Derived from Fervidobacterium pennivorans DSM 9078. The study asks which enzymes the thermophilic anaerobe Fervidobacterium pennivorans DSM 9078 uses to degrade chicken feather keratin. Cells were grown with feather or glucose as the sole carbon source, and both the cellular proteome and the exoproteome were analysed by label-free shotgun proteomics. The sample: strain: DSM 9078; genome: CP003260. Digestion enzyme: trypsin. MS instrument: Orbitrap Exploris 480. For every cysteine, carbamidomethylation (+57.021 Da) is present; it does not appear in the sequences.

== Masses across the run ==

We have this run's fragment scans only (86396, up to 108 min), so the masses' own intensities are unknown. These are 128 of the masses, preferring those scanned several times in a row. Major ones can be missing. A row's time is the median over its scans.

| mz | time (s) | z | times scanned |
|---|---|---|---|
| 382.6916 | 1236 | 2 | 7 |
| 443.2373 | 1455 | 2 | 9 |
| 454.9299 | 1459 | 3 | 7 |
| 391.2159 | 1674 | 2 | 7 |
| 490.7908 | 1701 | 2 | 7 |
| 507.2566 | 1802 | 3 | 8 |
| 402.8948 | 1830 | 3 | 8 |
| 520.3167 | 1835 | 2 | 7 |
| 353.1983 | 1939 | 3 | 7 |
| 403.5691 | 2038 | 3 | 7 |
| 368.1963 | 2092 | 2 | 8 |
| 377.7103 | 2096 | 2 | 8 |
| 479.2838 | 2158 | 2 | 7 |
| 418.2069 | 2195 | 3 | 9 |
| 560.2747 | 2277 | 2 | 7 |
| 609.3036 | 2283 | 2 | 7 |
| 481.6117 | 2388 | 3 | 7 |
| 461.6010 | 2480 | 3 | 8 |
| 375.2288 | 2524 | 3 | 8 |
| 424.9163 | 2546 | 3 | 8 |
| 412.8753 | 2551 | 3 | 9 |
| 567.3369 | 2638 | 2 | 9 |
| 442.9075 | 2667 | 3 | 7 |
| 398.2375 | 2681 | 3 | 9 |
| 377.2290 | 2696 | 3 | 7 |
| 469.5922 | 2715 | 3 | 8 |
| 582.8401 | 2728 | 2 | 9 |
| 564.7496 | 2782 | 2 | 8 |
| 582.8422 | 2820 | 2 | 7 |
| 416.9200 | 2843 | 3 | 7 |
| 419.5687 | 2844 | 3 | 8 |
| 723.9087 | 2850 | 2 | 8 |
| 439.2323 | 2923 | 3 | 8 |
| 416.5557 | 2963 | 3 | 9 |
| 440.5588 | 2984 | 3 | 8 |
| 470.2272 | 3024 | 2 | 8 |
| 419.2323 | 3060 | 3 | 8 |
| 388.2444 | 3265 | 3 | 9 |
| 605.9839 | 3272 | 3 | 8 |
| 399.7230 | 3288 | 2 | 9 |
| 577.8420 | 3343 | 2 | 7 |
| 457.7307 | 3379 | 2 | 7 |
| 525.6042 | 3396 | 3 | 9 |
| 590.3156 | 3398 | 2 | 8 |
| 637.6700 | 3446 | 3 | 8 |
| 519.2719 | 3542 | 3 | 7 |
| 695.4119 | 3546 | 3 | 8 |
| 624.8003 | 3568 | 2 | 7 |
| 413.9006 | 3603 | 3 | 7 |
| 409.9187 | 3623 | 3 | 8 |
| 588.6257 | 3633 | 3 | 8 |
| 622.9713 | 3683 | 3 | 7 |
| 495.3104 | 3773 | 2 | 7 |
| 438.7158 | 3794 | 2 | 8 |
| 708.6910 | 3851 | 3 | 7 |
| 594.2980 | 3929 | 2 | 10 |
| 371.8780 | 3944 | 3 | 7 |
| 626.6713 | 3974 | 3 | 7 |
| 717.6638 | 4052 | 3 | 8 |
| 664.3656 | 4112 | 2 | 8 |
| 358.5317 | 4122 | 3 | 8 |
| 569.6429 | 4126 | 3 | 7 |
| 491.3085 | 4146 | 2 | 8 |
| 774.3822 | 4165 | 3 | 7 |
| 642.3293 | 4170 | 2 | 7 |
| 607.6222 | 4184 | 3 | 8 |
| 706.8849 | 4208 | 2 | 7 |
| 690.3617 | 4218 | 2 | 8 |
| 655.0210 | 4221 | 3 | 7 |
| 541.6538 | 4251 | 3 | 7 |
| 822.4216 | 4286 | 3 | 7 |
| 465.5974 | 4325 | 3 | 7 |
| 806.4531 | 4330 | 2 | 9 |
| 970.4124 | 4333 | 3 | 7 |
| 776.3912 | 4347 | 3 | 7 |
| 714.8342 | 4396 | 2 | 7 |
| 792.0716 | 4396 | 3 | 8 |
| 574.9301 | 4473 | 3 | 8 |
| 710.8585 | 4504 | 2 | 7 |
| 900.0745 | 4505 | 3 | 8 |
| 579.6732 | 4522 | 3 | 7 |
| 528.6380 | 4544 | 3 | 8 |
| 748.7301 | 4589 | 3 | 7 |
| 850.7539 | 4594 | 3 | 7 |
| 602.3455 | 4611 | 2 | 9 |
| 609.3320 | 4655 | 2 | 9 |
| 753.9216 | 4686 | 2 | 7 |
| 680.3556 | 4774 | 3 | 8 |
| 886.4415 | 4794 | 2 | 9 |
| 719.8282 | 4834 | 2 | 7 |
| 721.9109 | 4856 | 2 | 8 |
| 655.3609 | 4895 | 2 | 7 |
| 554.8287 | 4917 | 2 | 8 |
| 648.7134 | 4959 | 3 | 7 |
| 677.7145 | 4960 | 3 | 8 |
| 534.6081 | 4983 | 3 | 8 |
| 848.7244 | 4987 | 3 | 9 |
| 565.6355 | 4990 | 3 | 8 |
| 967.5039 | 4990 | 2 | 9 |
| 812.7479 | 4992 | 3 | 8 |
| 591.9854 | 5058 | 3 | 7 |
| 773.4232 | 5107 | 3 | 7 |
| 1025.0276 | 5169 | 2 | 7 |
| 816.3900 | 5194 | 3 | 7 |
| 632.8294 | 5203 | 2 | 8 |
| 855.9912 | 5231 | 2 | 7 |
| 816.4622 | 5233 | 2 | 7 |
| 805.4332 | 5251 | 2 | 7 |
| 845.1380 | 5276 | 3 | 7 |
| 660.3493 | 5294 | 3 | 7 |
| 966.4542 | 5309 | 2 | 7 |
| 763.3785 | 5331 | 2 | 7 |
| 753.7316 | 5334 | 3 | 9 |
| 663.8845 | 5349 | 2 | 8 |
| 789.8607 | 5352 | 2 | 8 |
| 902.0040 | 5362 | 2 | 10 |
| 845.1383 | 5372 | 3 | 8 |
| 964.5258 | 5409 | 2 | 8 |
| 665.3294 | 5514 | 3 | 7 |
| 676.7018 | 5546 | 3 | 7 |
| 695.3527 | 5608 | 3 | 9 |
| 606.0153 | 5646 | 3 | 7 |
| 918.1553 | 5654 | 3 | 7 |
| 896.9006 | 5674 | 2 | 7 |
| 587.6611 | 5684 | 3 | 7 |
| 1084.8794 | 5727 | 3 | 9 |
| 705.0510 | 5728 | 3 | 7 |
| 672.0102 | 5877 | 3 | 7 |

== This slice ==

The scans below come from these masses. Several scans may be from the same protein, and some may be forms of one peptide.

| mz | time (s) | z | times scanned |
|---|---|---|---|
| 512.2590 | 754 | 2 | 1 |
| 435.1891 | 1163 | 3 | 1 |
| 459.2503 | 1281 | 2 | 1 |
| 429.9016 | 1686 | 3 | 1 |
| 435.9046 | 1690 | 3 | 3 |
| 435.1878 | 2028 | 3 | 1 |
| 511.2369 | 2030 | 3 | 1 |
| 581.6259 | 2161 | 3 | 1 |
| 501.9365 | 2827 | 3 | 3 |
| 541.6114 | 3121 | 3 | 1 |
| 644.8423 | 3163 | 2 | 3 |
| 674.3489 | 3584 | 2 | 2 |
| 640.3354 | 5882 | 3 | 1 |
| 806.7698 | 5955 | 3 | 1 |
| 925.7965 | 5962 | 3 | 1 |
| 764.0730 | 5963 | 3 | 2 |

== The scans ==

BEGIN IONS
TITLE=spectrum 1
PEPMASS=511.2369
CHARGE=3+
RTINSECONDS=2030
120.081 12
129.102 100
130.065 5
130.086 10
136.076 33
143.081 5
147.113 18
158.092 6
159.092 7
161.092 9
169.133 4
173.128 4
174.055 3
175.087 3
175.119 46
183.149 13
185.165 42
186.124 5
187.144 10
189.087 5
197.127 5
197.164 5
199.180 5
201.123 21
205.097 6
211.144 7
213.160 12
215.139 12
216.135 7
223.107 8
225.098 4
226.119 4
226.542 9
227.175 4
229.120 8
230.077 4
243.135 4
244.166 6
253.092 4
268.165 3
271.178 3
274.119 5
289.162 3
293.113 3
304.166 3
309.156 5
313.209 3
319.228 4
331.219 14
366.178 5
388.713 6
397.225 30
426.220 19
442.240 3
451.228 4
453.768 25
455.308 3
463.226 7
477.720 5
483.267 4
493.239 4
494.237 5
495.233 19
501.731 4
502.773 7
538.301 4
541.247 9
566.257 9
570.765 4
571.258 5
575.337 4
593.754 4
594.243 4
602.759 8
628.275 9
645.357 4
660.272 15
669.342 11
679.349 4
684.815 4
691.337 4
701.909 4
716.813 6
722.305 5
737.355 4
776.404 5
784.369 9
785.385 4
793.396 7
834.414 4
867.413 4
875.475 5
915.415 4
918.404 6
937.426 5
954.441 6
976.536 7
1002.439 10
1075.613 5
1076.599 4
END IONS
Best candidate: VLDWSM(ox)DKDHNR
Estimated confidence: fair, 80%
Close rivals: VLDW(ox)SMDKDHNR (speculative, 15%)
Ion assignments for the leading candidate: y1 (175.12) | a2 (185.17) | KDHN internal (495.23) | y3 (426.22) | y10^2 (660.27) | b2 (213.16) | y5 (669.34) | y10-64^2 (628.28) | y6 (784.37) | y4 (541.25) | y9^2 (602.76) | imm. W (159.09) | y11^2 (716.81) | y8-64 (954.44) | y1-17 (158.09) | y9-64^2 (570.77) | y11-64^2 (684.82) | y9-17^2 (594.24) | y9-18^2 (593.75) | y2 (289.16)

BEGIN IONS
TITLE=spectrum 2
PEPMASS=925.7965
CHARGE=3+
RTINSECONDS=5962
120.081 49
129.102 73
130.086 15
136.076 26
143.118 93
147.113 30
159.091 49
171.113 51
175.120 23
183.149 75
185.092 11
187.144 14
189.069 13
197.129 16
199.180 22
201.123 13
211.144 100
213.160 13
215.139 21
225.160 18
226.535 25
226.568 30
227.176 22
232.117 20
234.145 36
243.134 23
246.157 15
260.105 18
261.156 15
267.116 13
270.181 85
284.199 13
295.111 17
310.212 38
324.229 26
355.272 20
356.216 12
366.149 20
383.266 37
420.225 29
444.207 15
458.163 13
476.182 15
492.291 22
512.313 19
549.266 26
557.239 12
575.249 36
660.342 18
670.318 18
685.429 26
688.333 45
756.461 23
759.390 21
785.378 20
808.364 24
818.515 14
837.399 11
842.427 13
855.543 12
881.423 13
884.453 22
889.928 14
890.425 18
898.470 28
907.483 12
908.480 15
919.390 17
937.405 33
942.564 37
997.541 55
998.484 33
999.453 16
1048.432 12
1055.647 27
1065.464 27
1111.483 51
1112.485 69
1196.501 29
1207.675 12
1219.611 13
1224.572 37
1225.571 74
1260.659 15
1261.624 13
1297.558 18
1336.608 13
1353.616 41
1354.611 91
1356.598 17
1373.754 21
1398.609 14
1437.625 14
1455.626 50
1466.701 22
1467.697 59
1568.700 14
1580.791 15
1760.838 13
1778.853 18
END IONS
Best candidate: MGATDVIPLVPLIGTTMQECVEWSK
Estimated confidence: firm, 99%
Ion assignments: y1-18 (129.10) | b10 (997.54) | y12 (1455.63) | imm. W (159.09) | b7 (688.33) | VIP internal (310.21) | y2 (234.15) | b6 (575.25) | y7 (937.41) | y1 (147.11) | y3 (420.23) | y9 (1196.50) | b9 (898.47) | y8 (1065.46) | y4 (549.27) | IPL internal (324.23) | y6 (808.36) | b8 (785.38) | y10 (1297.56) | y15 (1778.85) | y15^2+i (890.43) | b7-18 (670.32) | a7 (660.34) | b3 (260.11) | y7-18 (919.39) | y1-17 (130.09) | b5 (476.18) | y13 (1568.70) | y11 (1398.61) | y12-18 (1437.63) | y15^2 (889.93) | y15-17^2 (881.42) | LIG internal (284.20) | b2 (189.07) | y15-18 (1760.84) | b5-18 (458.16) | y8-17 (1048.43) | b12 (1207.68) | b6-18 (557.24)

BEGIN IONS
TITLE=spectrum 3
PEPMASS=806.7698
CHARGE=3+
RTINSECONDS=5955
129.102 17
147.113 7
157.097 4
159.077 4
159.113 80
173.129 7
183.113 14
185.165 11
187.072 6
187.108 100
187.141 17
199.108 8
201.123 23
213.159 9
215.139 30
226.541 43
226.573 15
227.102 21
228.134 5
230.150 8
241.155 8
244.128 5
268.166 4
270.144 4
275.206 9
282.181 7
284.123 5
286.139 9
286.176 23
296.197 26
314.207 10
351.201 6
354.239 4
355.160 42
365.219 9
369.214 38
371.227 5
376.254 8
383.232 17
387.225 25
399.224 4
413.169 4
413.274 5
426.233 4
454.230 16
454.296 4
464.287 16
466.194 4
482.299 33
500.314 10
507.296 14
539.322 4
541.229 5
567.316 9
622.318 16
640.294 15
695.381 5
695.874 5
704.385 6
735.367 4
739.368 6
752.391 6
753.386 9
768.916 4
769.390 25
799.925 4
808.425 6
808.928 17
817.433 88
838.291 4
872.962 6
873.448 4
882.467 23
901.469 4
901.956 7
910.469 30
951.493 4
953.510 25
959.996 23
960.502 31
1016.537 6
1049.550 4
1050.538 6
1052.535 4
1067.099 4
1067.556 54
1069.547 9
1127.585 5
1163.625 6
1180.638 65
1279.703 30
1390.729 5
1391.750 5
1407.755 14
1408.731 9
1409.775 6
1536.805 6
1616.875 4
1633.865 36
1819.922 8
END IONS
Best candidate: SVVTLVGEPEQVLNALFDMTKK
Estimated confidence: firm, 99%
Ion assignments: b2 (187.11) | y14^2 (817.43) | a2 (159.11) | y10 (1180.64) | y9 (1067.56) | PEQ internal (355.16) | b4-18 (369.21) | y14 (1633.87) | b5-18 (482.30) | y17^2+i (960.50) | TL internal (215.14) | y11 (1279.70) | y16^2 (910.47) | VTL-18 internal (296.20) | y6 (769.39) | b4 (387.23) | y8 (953.51) | b3 (286.18) | y7 (882.47) | VT internal (201.12) | y17^2 (960.00) | EP internal (227.10) | y1-18 (129.10) | y14-17^2 (808.93) | PEQV internal (454.23) | y5 (622.32) | y12 (1407.76) | VT-18 internal (183.11) | y4 (507.30) | LV-28 internal (185.17) | VTL internal (314.21) | b5 (500.31) | PEQVL internal (567.32) | VGE internal (286.14) | LV internal (213.16) | y2 (275.21) | y16 (1819.92) | y3 (376.25) | TK internal (230.15) | EP-28 internal (199.11) | y16-17^2 (901.96) | VT-28 internal (173.13) | y1 (147.11) | y9-17 (1050.54) | y12^2 (704.39) | y10-17 (1163.63) | GE internal (187.07) | y18^2 (1016.54) | b15 (1536.81) | y14-18^2 (808.43) | y15-18^2 (872.96) | TLVG internal (371.23) | y12-17^2 (695.87) | y12-18^2 (695.38) | GEP internal (284.12) | QV internal (228.13) | b21-18^2 (1127.59) | y12-17 (1390.73) | VVTL internal (413.27) | VG internal (157.10) | GEPE internal (413.17) | y15-17^2 (873.45) | GE-28 internal (159.08) | y16-18^2 (901.47) | b3-18 (268.17) | y9-18 (1049.55) | LVGE internal (399.22) | y13^2 (768.92) | y17-17^2 (951.49)

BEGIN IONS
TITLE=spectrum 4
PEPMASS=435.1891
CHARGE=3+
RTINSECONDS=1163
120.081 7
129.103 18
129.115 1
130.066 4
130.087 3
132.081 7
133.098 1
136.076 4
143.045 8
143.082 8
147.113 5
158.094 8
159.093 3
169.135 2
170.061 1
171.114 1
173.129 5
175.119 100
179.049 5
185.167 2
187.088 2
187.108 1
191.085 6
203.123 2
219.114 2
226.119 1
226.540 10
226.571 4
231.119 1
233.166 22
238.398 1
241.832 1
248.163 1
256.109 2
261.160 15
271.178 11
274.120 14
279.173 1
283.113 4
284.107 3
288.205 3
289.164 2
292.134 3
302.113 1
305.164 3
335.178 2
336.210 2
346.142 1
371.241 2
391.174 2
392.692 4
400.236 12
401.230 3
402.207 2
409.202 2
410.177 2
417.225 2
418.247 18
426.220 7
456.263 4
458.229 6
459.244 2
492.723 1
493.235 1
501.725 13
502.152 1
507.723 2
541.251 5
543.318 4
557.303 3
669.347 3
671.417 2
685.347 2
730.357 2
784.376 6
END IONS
Best candidate: DWSMDKDHNR
Estimated confidence: firm, 99%
Ion assignments: y1 (175.12) | a2 (274.12) | y8^2 (501.73) | y1-17 (158.09) | y3 (426.22) | y6 (784.38) | y4 (541.25) | y6^2 (392.69) | b2-18 (284.11) | imm. W (159.09) | y5 (669.35) | y2 (289.16) | y5^2 (335.18) | y3-17 (409.20) | y8-18^2 (492.72) | b2 (302.11) | imm. R (129.12)

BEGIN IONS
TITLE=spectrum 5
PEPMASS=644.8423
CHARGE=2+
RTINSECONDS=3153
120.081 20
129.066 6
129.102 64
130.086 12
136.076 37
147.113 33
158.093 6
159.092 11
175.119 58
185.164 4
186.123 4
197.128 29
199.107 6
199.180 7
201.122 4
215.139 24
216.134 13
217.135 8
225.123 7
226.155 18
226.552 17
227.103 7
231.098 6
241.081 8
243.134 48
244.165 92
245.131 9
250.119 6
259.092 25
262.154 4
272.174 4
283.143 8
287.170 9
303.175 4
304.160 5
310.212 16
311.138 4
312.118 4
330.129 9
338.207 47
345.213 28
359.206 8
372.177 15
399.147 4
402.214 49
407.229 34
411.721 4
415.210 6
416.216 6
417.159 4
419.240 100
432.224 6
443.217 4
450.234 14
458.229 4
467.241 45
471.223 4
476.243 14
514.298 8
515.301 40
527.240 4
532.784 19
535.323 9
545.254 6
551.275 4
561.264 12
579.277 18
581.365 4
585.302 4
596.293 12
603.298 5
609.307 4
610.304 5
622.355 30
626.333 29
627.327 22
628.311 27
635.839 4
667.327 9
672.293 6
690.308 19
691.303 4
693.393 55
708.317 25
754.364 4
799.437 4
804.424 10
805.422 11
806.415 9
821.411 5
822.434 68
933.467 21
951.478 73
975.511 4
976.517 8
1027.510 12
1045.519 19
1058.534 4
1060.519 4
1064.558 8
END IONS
Best candidate: (pyro)-QIIEEASKYPK
Estimated confidence: firm, 99%
Ion assignments: y2 (244.17) | y8 (951.48) | y7 (822.43) | y1-18 (129.10) | y6 (693.39) | IE internal (243.13) | b3 (338.21) | imm. Y (136.08) | y3 (407.23) | y1 (147.11) | y5 (622.36) | a2 (197.13) | EE internal (259.09) | IE-28 internal (215.14) | y8-18 (933.47) | b9 (1045.52) | y9^2 (532.78) | y2-18 (226.16) | a3 (310.21) | IEE internal (372.18) | ASKY internal (450.23) | y8^2 (476.24) | SK internal (216.13) | b5 (596.29) | b9-18 (1027.51) | y1-17 (130.09) | y7-18+i (805.42) | y7-18 (804.42) | b6 (667.33) | y4 (535.32) | ASK internal (287.17) | EEA internal (330.13) | y9 (1064.56) | EE-18 internal (241.08) | b2 (225.12) | EASK internal (416.22) | EE-28 internal (231.10) | y7^2 (411.72) | precursor-18^2 (635.84) | b7 (754.36) | IEEA internal (443.22) | EEAS internal (417.16) | EEA-18 internal (312.12)

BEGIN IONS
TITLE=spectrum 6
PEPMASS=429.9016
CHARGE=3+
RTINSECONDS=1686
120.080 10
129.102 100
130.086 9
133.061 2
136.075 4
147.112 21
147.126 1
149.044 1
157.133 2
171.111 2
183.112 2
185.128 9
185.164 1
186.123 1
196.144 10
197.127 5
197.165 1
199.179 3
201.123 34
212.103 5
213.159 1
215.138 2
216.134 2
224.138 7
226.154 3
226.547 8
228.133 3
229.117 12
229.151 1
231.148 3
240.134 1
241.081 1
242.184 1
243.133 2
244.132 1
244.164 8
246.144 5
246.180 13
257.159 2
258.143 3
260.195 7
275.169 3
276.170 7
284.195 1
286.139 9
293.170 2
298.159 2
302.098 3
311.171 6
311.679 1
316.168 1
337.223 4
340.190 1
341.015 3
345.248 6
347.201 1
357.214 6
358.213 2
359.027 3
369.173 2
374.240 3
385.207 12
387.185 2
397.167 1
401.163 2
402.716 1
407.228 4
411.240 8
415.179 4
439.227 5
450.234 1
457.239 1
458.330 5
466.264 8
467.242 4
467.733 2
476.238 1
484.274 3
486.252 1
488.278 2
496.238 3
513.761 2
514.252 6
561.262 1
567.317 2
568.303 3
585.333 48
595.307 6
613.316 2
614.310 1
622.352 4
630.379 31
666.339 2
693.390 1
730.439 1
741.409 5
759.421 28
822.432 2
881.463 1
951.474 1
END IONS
Best candidate: none found

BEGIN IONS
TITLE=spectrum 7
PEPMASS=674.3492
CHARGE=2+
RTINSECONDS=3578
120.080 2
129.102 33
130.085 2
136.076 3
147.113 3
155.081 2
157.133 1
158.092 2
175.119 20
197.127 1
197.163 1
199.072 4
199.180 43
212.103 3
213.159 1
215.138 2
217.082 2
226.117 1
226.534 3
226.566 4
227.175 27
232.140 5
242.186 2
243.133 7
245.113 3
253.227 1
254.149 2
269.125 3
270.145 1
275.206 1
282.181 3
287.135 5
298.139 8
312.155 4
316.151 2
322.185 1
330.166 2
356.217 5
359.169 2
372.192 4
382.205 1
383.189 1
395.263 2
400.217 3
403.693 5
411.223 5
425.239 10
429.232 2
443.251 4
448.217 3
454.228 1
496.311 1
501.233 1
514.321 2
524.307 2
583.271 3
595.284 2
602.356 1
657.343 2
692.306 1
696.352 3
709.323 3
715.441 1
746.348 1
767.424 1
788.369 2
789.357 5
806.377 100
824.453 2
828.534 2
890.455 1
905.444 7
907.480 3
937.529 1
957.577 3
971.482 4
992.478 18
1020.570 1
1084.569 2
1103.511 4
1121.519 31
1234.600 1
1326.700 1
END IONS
Best candidate: LIESVPNFSEGR
Estimated confidence: firm, 99%
Ion assignments: y7 (806.38) | a2 (199.18) | y10 (1121.52) | b2 (227.18) | y1 (175.12) | y9 (992.48) | b4-18 (425.24) | ESV-18 internal (298.14) | IE internal (243.13) | y8 (905.44) | y2 (232.14) | y7-17 (789.36) | y7^2 (403.69) | b3 (356.22) | y10-18 (1103.51) | b4 (443.25) | ES-18 internal (199.07) | IES-18 internal (312.16) | y4 (448.22) | y6 (709.32) | PN internal (212.10) | y1-17 (158.09) | ESV internal (316.15) | y5 (595.28) | IES internal (330.17) | ES internal (217.08) | IESV internal (429.23) | imm. F (120.08) | y7-18 (788.37) | IE-28 internal (215.14) | b5-18 (524.31) | PNF internal (359.17) | y11 (1234.60) | VP internal (197.13)

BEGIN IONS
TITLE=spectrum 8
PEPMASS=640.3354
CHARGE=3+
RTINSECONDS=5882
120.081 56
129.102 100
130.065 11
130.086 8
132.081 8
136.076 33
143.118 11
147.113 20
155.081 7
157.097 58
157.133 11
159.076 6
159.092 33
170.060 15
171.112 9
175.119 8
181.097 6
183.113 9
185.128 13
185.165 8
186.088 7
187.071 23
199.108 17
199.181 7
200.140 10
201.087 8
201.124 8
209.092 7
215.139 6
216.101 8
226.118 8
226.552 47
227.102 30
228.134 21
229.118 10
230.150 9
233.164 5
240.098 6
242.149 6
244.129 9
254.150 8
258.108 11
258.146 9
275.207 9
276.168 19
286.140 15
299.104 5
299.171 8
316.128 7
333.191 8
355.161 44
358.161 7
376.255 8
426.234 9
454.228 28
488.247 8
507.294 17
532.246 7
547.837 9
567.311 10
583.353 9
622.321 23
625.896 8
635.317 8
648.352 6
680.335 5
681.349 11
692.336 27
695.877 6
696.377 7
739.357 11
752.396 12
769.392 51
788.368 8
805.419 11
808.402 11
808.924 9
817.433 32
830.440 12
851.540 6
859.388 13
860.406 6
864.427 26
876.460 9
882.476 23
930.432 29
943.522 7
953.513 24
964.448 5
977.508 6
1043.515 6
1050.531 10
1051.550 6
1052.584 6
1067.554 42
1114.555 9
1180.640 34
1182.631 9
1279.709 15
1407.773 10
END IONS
Compared with scan 3, this peptide measures about 499.30 Da lighter. The peaks in common include that scan's y6, y7, y8, y9, y10, y11, y12 and y14^2.
Best candidate: VGEPEQVLNALFDMTKK
Estimated confidence: firm, 99%
Ion assignments: a2 (129.10) | b2 (157.10) | imm. F (120.08) | y6 (769.39) | PEQ internal (355.16) | y9 (1067.55) | y10 (1180.64) | y14^2 (817.43) | PEQV internal (454.23) | y8 (953.51) | y7 (882.48) | y5 (622.32) | y1 (147.11) | y4 (507.29) | y11 (1279.71) | b3 (286.14) | b7 (739.36) | y9-17 (1050.53) | PEQVL internal (567.31) | y12 (1407.77) | a3 (258.15) | y14-17^2 (808.92) | y2 (275.21) | y1-17 (130.09) | LNA internal (299.17) | y4^2 (254.15) | y3 (376.26) | y12-17^2+i (696.38) | y12-17^2 (695.88)

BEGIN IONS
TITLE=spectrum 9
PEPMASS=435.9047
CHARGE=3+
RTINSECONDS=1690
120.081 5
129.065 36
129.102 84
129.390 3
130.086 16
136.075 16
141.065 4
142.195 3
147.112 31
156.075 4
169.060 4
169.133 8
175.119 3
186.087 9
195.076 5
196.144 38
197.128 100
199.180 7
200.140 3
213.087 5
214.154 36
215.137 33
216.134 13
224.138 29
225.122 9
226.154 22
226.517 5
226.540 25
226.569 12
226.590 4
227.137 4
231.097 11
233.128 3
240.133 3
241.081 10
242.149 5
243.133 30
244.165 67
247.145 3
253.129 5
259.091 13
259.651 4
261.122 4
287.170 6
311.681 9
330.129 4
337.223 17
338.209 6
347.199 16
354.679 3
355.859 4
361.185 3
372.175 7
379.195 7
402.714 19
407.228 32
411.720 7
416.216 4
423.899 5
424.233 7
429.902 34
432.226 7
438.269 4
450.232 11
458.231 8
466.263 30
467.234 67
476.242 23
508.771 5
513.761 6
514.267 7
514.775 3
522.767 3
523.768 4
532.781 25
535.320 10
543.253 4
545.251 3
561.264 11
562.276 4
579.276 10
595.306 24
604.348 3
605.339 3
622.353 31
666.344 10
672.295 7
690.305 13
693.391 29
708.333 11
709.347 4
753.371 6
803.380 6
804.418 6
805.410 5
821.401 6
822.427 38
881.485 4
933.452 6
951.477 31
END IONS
Against scan 5, the neutral mass is about 17.02 Da heavier. Shared peaks include scan 5's y4, y5, y6, y7, y7^2, y8, y8^2 and y9^2. Moved by the same mass: that scan's b2 to 242.15.
Best candidate: QIIEEASKYPK
Estimated confidence: firm, 99%
Ion assignments: y1-18 (129.10) | y2 (244.17) | y8-18^2 (467.23) | y7 (822.43) | a2 (214.15) | precursor-18^3 (429.90) | IE-28 internal (215.14) | y3 (407.23) | y5 (622.35) | y8 (951.48) | y1 (147.11) | IE internal (243.13) | b4-18 (466.26) | b2-18 (224.14) | y6 (693.39) | y9^2 (532.78) | b5-18 (595.31) | y8^2 (476.24) | y2-18 (226.15) | y7-18^2 (402.71) | b3-18 (337.22) | y1-17 (130.09) | y6^2 (347.20) | imm. Y (136.08) | SK internal (216.13) | EE internal (259.09) | ASKY internal (450.23) | EE-28 internal (231.10) | y4 (535.32) | b6-18 (666.34) | EE-18 internal (241.08) | b2-17 (225.12) | y5^2 (311.68) | y7^2 (411.72) | SKY internal (379.20) | IEE internal (372.18) | b3-17 (338.21) | ASK internal (287.17) | y7-18 (804.42) | b7-18 (753.37) | b2 (242.15) | y7-17 (805.41) | EASK internal (416.22) | YP internal (261.12) | y4-17^2 (259.65) | EEA internal (330.13) | y2-17 (227.14) | y5-18 (604.35) | b9-18^2 (522.77) | SKY-18 internal (361.19) | YP-28 internal (233.13)

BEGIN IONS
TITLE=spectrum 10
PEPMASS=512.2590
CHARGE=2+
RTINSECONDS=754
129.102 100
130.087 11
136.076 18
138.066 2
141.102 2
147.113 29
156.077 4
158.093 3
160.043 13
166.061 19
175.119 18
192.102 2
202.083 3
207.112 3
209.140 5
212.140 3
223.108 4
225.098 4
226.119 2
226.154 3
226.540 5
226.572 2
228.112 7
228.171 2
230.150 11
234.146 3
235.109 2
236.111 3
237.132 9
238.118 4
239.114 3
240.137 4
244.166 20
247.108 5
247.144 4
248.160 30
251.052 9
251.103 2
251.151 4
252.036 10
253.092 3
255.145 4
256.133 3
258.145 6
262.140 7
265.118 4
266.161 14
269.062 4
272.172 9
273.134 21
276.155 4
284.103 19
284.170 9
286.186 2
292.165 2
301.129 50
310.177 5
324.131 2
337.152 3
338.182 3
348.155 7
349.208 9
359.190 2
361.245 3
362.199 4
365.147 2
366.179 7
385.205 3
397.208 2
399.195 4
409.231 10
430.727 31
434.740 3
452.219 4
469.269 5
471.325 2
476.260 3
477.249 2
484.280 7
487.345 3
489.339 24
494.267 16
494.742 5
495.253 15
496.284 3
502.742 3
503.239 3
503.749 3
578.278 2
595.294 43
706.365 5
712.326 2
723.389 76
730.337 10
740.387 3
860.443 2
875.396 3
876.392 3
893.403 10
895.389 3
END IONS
Best candidate: YHKGEHPR
Estimated confidence: firm, 99%
Ion assignments: y6 (723.39) | b2 (301.13) | y5 (595.29) | y7^2 (430.73) | a2 (273.13) | imm. Y (136.08) | y1 (175.12) | y3 (409.23) | y2 (272.17) | y6-17 (706.37) | y6^2 (362.20) | y2-17 (255.15) | precursor-17^2 (503.75) | y1-17 (158.09) | y7 (860.44) | GEH internal (324.13)

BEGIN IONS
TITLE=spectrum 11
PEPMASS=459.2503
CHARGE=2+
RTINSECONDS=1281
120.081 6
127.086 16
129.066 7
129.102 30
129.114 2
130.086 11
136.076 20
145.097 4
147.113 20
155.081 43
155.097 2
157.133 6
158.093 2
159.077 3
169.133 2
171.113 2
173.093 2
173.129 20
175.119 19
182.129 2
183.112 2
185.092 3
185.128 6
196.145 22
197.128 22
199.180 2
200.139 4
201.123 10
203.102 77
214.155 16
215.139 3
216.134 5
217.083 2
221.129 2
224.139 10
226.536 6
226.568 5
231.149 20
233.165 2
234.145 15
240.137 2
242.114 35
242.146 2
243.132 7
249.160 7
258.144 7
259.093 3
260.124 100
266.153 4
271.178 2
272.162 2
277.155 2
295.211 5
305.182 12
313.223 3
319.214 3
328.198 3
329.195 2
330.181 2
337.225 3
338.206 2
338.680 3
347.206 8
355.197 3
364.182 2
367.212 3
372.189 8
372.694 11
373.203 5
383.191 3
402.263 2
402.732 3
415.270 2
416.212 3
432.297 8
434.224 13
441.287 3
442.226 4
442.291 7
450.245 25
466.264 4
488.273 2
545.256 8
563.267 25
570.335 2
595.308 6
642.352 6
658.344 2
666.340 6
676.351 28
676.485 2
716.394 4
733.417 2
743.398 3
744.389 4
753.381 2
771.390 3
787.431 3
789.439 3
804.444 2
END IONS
Against scan 9, this peptide measures about 388.21 Da lighter. The peaks in common include that scan's b2 and y1. Shifted by that mass, divided by the ion's charge: scan 9's y5 to 234.15 (y2 here), y6 to 305.18 (y3 here), y7 to 434.22 (y4 here), y8 to 563.27 (y5 here), y9^2 to 338.68 (y6^2 here).
Best candidate: QIIEEASK
Estimated confidence: firm, 99%
Ion assignments: y1-18 (129.10) | y6 (676.35) | precursor-18^2 (450.25) | y5 (563.27) | y1 (147.11) | a2 (214.16) | y2 (234.15) | y4 (434.22) | y3 (305.18) | y1-17 (130.09) | b2-18 (224.14) | y5-18 (545.26) | b6-18 (666.34) | b5-18 (595.31) | y2-18 (216.13) | b4-18 (466.26) | y4-18 (416.21) | b3-18 (337.23) | a7 (743.40) | b7 (771.39) | y7 (789.44) | y6^2 (338.68) | b7-18 (753.38) | b2 (242.15) | b3-17 (338.21) | y6-18 (658.34)

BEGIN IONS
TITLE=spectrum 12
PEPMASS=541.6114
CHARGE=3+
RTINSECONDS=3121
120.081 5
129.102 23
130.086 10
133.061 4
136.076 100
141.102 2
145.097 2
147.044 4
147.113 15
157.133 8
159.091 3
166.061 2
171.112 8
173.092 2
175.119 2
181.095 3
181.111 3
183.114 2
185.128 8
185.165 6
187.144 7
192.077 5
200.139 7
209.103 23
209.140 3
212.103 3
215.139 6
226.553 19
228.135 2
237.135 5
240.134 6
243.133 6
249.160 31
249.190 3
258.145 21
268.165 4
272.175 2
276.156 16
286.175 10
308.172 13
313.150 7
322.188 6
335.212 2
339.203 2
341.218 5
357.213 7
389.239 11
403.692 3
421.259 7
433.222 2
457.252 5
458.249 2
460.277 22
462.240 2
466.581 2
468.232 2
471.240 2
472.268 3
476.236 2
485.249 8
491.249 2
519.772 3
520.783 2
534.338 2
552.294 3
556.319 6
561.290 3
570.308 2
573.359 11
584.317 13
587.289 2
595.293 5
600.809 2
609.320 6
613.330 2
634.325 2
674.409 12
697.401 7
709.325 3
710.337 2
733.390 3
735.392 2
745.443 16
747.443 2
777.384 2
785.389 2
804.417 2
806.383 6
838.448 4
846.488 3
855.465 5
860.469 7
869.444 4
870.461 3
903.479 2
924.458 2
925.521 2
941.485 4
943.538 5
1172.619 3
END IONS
Compared with scan 7, this peptide measures about 275.13 Da heavier. Recurring here: scan 7's y1, y5, y6, y7 and y7^2.
Best candidate: M(ox)KLIESVPNFSEGR
Estimated confidence: good, 90%
Ion assignments: y7 (806.38) | imm. F (120.08) | y5 (595.29) | y7^2 (403.69) | y3^2 (181.10) | y6 (709.33) | y1 (175.12) | b5-18 (613.33)

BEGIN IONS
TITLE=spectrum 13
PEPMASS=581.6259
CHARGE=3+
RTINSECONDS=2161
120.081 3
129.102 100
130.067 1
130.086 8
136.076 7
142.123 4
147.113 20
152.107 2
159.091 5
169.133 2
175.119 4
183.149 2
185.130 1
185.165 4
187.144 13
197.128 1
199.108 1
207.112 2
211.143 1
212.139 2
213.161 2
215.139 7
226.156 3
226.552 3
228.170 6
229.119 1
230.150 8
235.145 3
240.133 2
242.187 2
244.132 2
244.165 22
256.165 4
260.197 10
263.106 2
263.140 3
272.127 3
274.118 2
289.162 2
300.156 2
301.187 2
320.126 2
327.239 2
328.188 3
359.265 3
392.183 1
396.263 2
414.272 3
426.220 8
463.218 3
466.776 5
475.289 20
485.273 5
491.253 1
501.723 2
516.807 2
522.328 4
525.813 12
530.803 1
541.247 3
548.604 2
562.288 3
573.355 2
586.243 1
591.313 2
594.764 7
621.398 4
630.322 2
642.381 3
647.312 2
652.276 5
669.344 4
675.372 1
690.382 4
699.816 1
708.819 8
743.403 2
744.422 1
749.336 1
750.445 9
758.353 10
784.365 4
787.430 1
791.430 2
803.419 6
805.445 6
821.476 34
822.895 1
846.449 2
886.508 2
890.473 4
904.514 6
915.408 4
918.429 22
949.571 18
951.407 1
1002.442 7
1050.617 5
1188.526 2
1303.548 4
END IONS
Compared with scan 4, this peptide measures about 439.31 Da heavier. Recurring here: that scan's y1, y2, y3, y4, y5, y6 and y8^2.
Best candidate: VKVLDWSMDKDHNR
Estimated confidence: firm, 99%
Ion assignments: y12^2 (758.35) | y11^2 (708.82) | y3 (426.22) | y8 (1002.44) | y9^2 (594.76) | b2 (228.17) | imm. W (159.09) | y10^2 (652.28) | y5 (669.34) | y6 (784.37) | y7 (915.41) | y1 (175.12) | y10 (1303.55) | y4 (541.25) | y9 (1188.53) | y8^2 (501.72) | b3 (327.24) | y13^3 (548.60) | y2 (289.16) | b2-17 (211.14) | y11-18^2 (699.82)

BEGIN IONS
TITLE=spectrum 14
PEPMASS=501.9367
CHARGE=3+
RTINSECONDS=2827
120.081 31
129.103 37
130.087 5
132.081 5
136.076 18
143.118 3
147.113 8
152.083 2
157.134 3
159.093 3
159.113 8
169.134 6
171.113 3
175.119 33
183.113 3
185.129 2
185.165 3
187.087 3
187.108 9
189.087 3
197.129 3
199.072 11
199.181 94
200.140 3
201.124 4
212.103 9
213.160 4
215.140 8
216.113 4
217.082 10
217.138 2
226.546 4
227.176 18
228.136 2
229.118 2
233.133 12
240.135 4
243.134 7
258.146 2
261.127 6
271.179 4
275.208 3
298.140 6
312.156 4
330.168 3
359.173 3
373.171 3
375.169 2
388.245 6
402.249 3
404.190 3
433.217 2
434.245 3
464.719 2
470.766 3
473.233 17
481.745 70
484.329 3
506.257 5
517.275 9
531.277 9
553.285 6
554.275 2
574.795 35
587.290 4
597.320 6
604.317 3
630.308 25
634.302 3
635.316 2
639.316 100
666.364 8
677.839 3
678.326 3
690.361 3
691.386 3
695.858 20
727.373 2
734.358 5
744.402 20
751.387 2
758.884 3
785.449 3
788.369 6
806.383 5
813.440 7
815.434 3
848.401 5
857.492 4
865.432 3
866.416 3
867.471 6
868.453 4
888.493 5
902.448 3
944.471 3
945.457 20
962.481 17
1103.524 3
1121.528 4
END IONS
Compared with scan 7, the neutral mass is about 156.10 Da heavier. The peaks in common include scan 7's b2 and y1. Moved by the same mass: that scan's y2 to 388.25 (y3 here), y4 to 604.32 (y5 here), y5 to 751.39 (y6 here), y6 to 865.43 (y7 here), y7 to 962.48 (y8 here).
Best candidate: LIESVPNFSEGRR
Estimated confidence: firm, 99%
Ion assignments: y11^2 (639.32) | a2 (199.18) | y8^2 (481.75) | y10^2 (574.80) | y1 (175.12) | imm. F (120.08) | y11-18^2 (630.31) | y8-17 (945.46) | y12^2 (695.86) | b2 (227.18) | y8-17^2 (473.23) | y8 (962.48) | ES-18 internal (199.07) | ES internal (217.08) | PN internal (212.10) | y9^2 (531.28) | SV internal (187.11) | SV-28 internal (159.11) | IE-28 internal (215.14) | IE internal (243.13) | y3 (388.25) | VP-28 internal (169.13) | y7-17 (848.40) | y6-17 (734.36) | IES-18 internal (312.16) | y5-17 (587.29) | IES internal (330.17) | VP internal (197.13) | y8-18 (944.47) | y5 (604.32) | ES-28 internal (189.09) | y7 (865.43) | PNF internal (359.17) | y6 (751.39) | y7^2 (433.22)

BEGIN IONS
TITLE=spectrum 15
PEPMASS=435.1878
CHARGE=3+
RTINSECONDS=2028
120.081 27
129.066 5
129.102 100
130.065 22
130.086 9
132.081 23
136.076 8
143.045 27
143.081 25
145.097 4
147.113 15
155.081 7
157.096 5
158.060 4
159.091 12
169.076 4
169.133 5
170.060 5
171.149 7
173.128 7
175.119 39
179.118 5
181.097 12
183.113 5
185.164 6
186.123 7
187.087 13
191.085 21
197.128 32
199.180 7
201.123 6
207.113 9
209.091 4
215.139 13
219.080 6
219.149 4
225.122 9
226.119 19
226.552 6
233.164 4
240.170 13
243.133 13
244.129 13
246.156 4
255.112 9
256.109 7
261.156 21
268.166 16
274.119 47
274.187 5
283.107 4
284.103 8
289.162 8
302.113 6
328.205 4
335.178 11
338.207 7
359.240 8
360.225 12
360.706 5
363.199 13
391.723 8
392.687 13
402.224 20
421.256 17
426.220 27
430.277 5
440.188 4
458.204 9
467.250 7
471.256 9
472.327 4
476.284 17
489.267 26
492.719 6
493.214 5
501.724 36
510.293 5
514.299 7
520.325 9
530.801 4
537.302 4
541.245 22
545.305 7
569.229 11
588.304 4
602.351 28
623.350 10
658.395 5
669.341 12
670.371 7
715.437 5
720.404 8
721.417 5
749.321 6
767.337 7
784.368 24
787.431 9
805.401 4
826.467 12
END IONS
The same precursor as scan 4, but 14 min later. Shared peaks include that scan's y2, y3, y4, y5, y5^2, y6, y6^2 and y8^2.
Best candidate: DWSMDKDHNR
Estimated confidence: firm, 99%
Ion assignments: a2 (274.12) | y1 (175.12) | y8^2 (501.72) | y3 (426.22) | y6 (784.37) | y4 (541.25) | y6^2 (392.69) | y5 (669.34) | imm. W (159.09) | y5^2 (335.18) | y7^2 (458.20) | b2-18 (284.10) | y2 (289.16) | y6-17 (767.34) | b2 (302.11) | y8-18^2 (492.72) | y8-17^2 (493.21)

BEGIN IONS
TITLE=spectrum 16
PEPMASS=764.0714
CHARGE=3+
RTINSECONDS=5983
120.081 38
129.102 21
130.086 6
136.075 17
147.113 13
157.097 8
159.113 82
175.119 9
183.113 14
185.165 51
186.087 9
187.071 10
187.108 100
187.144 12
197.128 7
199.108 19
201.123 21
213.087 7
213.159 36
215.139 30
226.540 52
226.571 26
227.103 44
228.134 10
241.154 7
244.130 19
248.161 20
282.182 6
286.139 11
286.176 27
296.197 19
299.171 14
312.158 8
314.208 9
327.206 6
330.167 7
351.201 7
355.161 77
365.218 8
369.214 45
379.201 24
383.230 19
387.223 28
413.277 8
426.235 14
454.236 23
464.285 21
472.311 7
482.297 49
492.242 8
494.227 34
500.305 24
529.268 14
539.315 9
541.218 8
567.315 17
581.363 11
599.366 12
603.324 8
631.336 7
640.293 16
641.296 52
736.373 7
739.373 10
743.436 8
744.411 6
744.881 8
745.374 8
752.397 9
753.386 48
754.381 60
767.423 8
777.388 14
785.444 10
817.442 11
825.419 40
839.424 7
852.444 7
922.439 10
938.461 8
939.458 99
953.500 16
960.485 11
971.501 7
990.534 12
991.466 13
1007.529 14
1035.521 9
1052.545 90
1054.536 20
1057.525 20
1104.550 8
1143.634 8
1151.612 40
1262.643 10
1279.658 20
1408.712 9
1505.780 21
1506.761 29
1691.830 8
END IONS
Compared with scan 3, the neutral mass is about 128.10 Da lighter. The peaks in common include that scan's b2, b3, b4, b5 and y1. Shifted by that mass: scan 3's y3 to 248.16 (y2 here), y4 to 379.20 (y3 here), y5 to 494.23 (y4 here), y6 to 641.30 (y5 here), y7 to 754.38 (y6 here).
Best candidate: SVVTLVGEPEQVLNALFDMTK
Estimated confidence: firm, 99%
Ion assignments: b2 (187.11) | y8 (939.46) | y9 (1052.55) | a2 (159.11) | PEQ internal (355.16) | y6 (754.38) | y5 (641.30) | LV-28 internal (185.17) | b5-18 (482.30) | y13^2 (753.39) | b4-18 (369.21) | EP internal (227.10) | y7 (825.42) | y10 (1151.61) | imm. F (120.08) | LV internal (213.16) | y4 (494.23) | TL internal (215.14) | b4 (387.22) | b3 (286.18) | b5 (500.31) | y3 (379.20) | VT internal (201.12) | y1-18 (129.10) | y2 (248.16) | EP-28 internal (199.11) | VTL-18 internal (296.20) | PEQVL internal (567.32) | LNA internal (299.17) | VT-18 internal (183.11) | y1 (147.11) | TL-28 internal (187.14) | b6-18 (581.36) | VGE internal (286.14) | QV internal (228.13) | b8 (785.44) | y8-17 (922.44) | y11-17 (1262.64) | GE internal (187.07) | VTL internal (314.21) | NA internal (186.09) | y12 (1408.71) | y9-17 (1035.52) | VVTL internal (413.28) | b8-18 (767.42) | y15 (1691.83) | VG internal (157.10) | a5 (472.31) | y11-18^2 (631.34) | TL-18 internal (197.13) | y6-18 (736.37) | y1-17 (130.09)

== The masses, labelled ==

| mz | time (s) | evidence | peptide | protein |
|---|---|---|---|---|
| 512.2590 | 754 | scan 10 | YHKGEHPR | glutamate formimidoyltransferase (H9UC77) |
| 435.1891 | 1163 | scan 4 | DWSMDKDHNR | glutamate formimidoyltransferase (H9UC77) |
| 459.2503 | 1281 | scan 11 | QIIEEASK | glutamate formimidoyltransferase (H9UC77) |
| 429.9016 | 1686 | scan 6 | unlabelled | - |
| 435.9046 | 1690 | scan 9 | QIIEEASKYPK | glutamate formimidoyltransferase (H9UC77) |
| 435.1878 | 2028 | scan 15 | DWSMDKDHNR | glutamate formimidoyltransferase (H9UC77) |
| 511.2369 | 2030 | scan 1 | VLDWSM(ox)DKDHNR (site uncertain) | glutamate formimidoyltransferase (H9UC77) |
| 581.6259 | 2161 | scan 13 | VKVLDWSMDKDHNR | glutamate formimidoyltransferase (H9UC77) |
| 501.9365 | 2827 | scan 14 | LIESVPNFSEGRR | glutamate formimidoyltransferase (H9UC77) |
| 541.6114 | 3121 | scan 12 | M(ox)KLIESVPNFSEGR | glutamate formimidoyltransferase (H9UC77) |
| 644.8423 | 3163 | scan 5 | (pyro)-QIIEEASKYPK | glutamate formimidoyltransferase (H9UC77) |
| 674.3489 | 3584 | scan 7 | LIESVPNFSEGR | glutamate formimidoyltransferase (H9UC77) |
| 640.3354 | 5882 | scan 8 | VGEPEQVLNALFDMTKK | glutamate formimidoyltransferase (H9UC77) |
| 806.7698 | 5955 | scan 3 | SVVTLVGEPEQVLNALFDMTKK | glutamate formimidoyltransferase (H9UC77) |
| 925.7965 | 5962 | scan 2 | MGATDVIPLVPLIGTTMQECVEWSK | glutamate formimidoyltransferase (H9UC77) |
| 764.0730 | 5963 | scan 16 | SVVTLVGEPEQVLNALFDMTK | glutamate formimidoyltransferase (H9UC77) |

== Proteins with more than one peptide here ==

- Scans 1, 2, 3, 4, 5, 7, 8, 9, 10, 11, 12, 13, 14, 15 and 16: 13 peptides of glutamate formimidoyltransferase (Ferpe_1011, H9UC77). These scans cover residues 1-15, 21-67 and 76-108 of its 304 residues.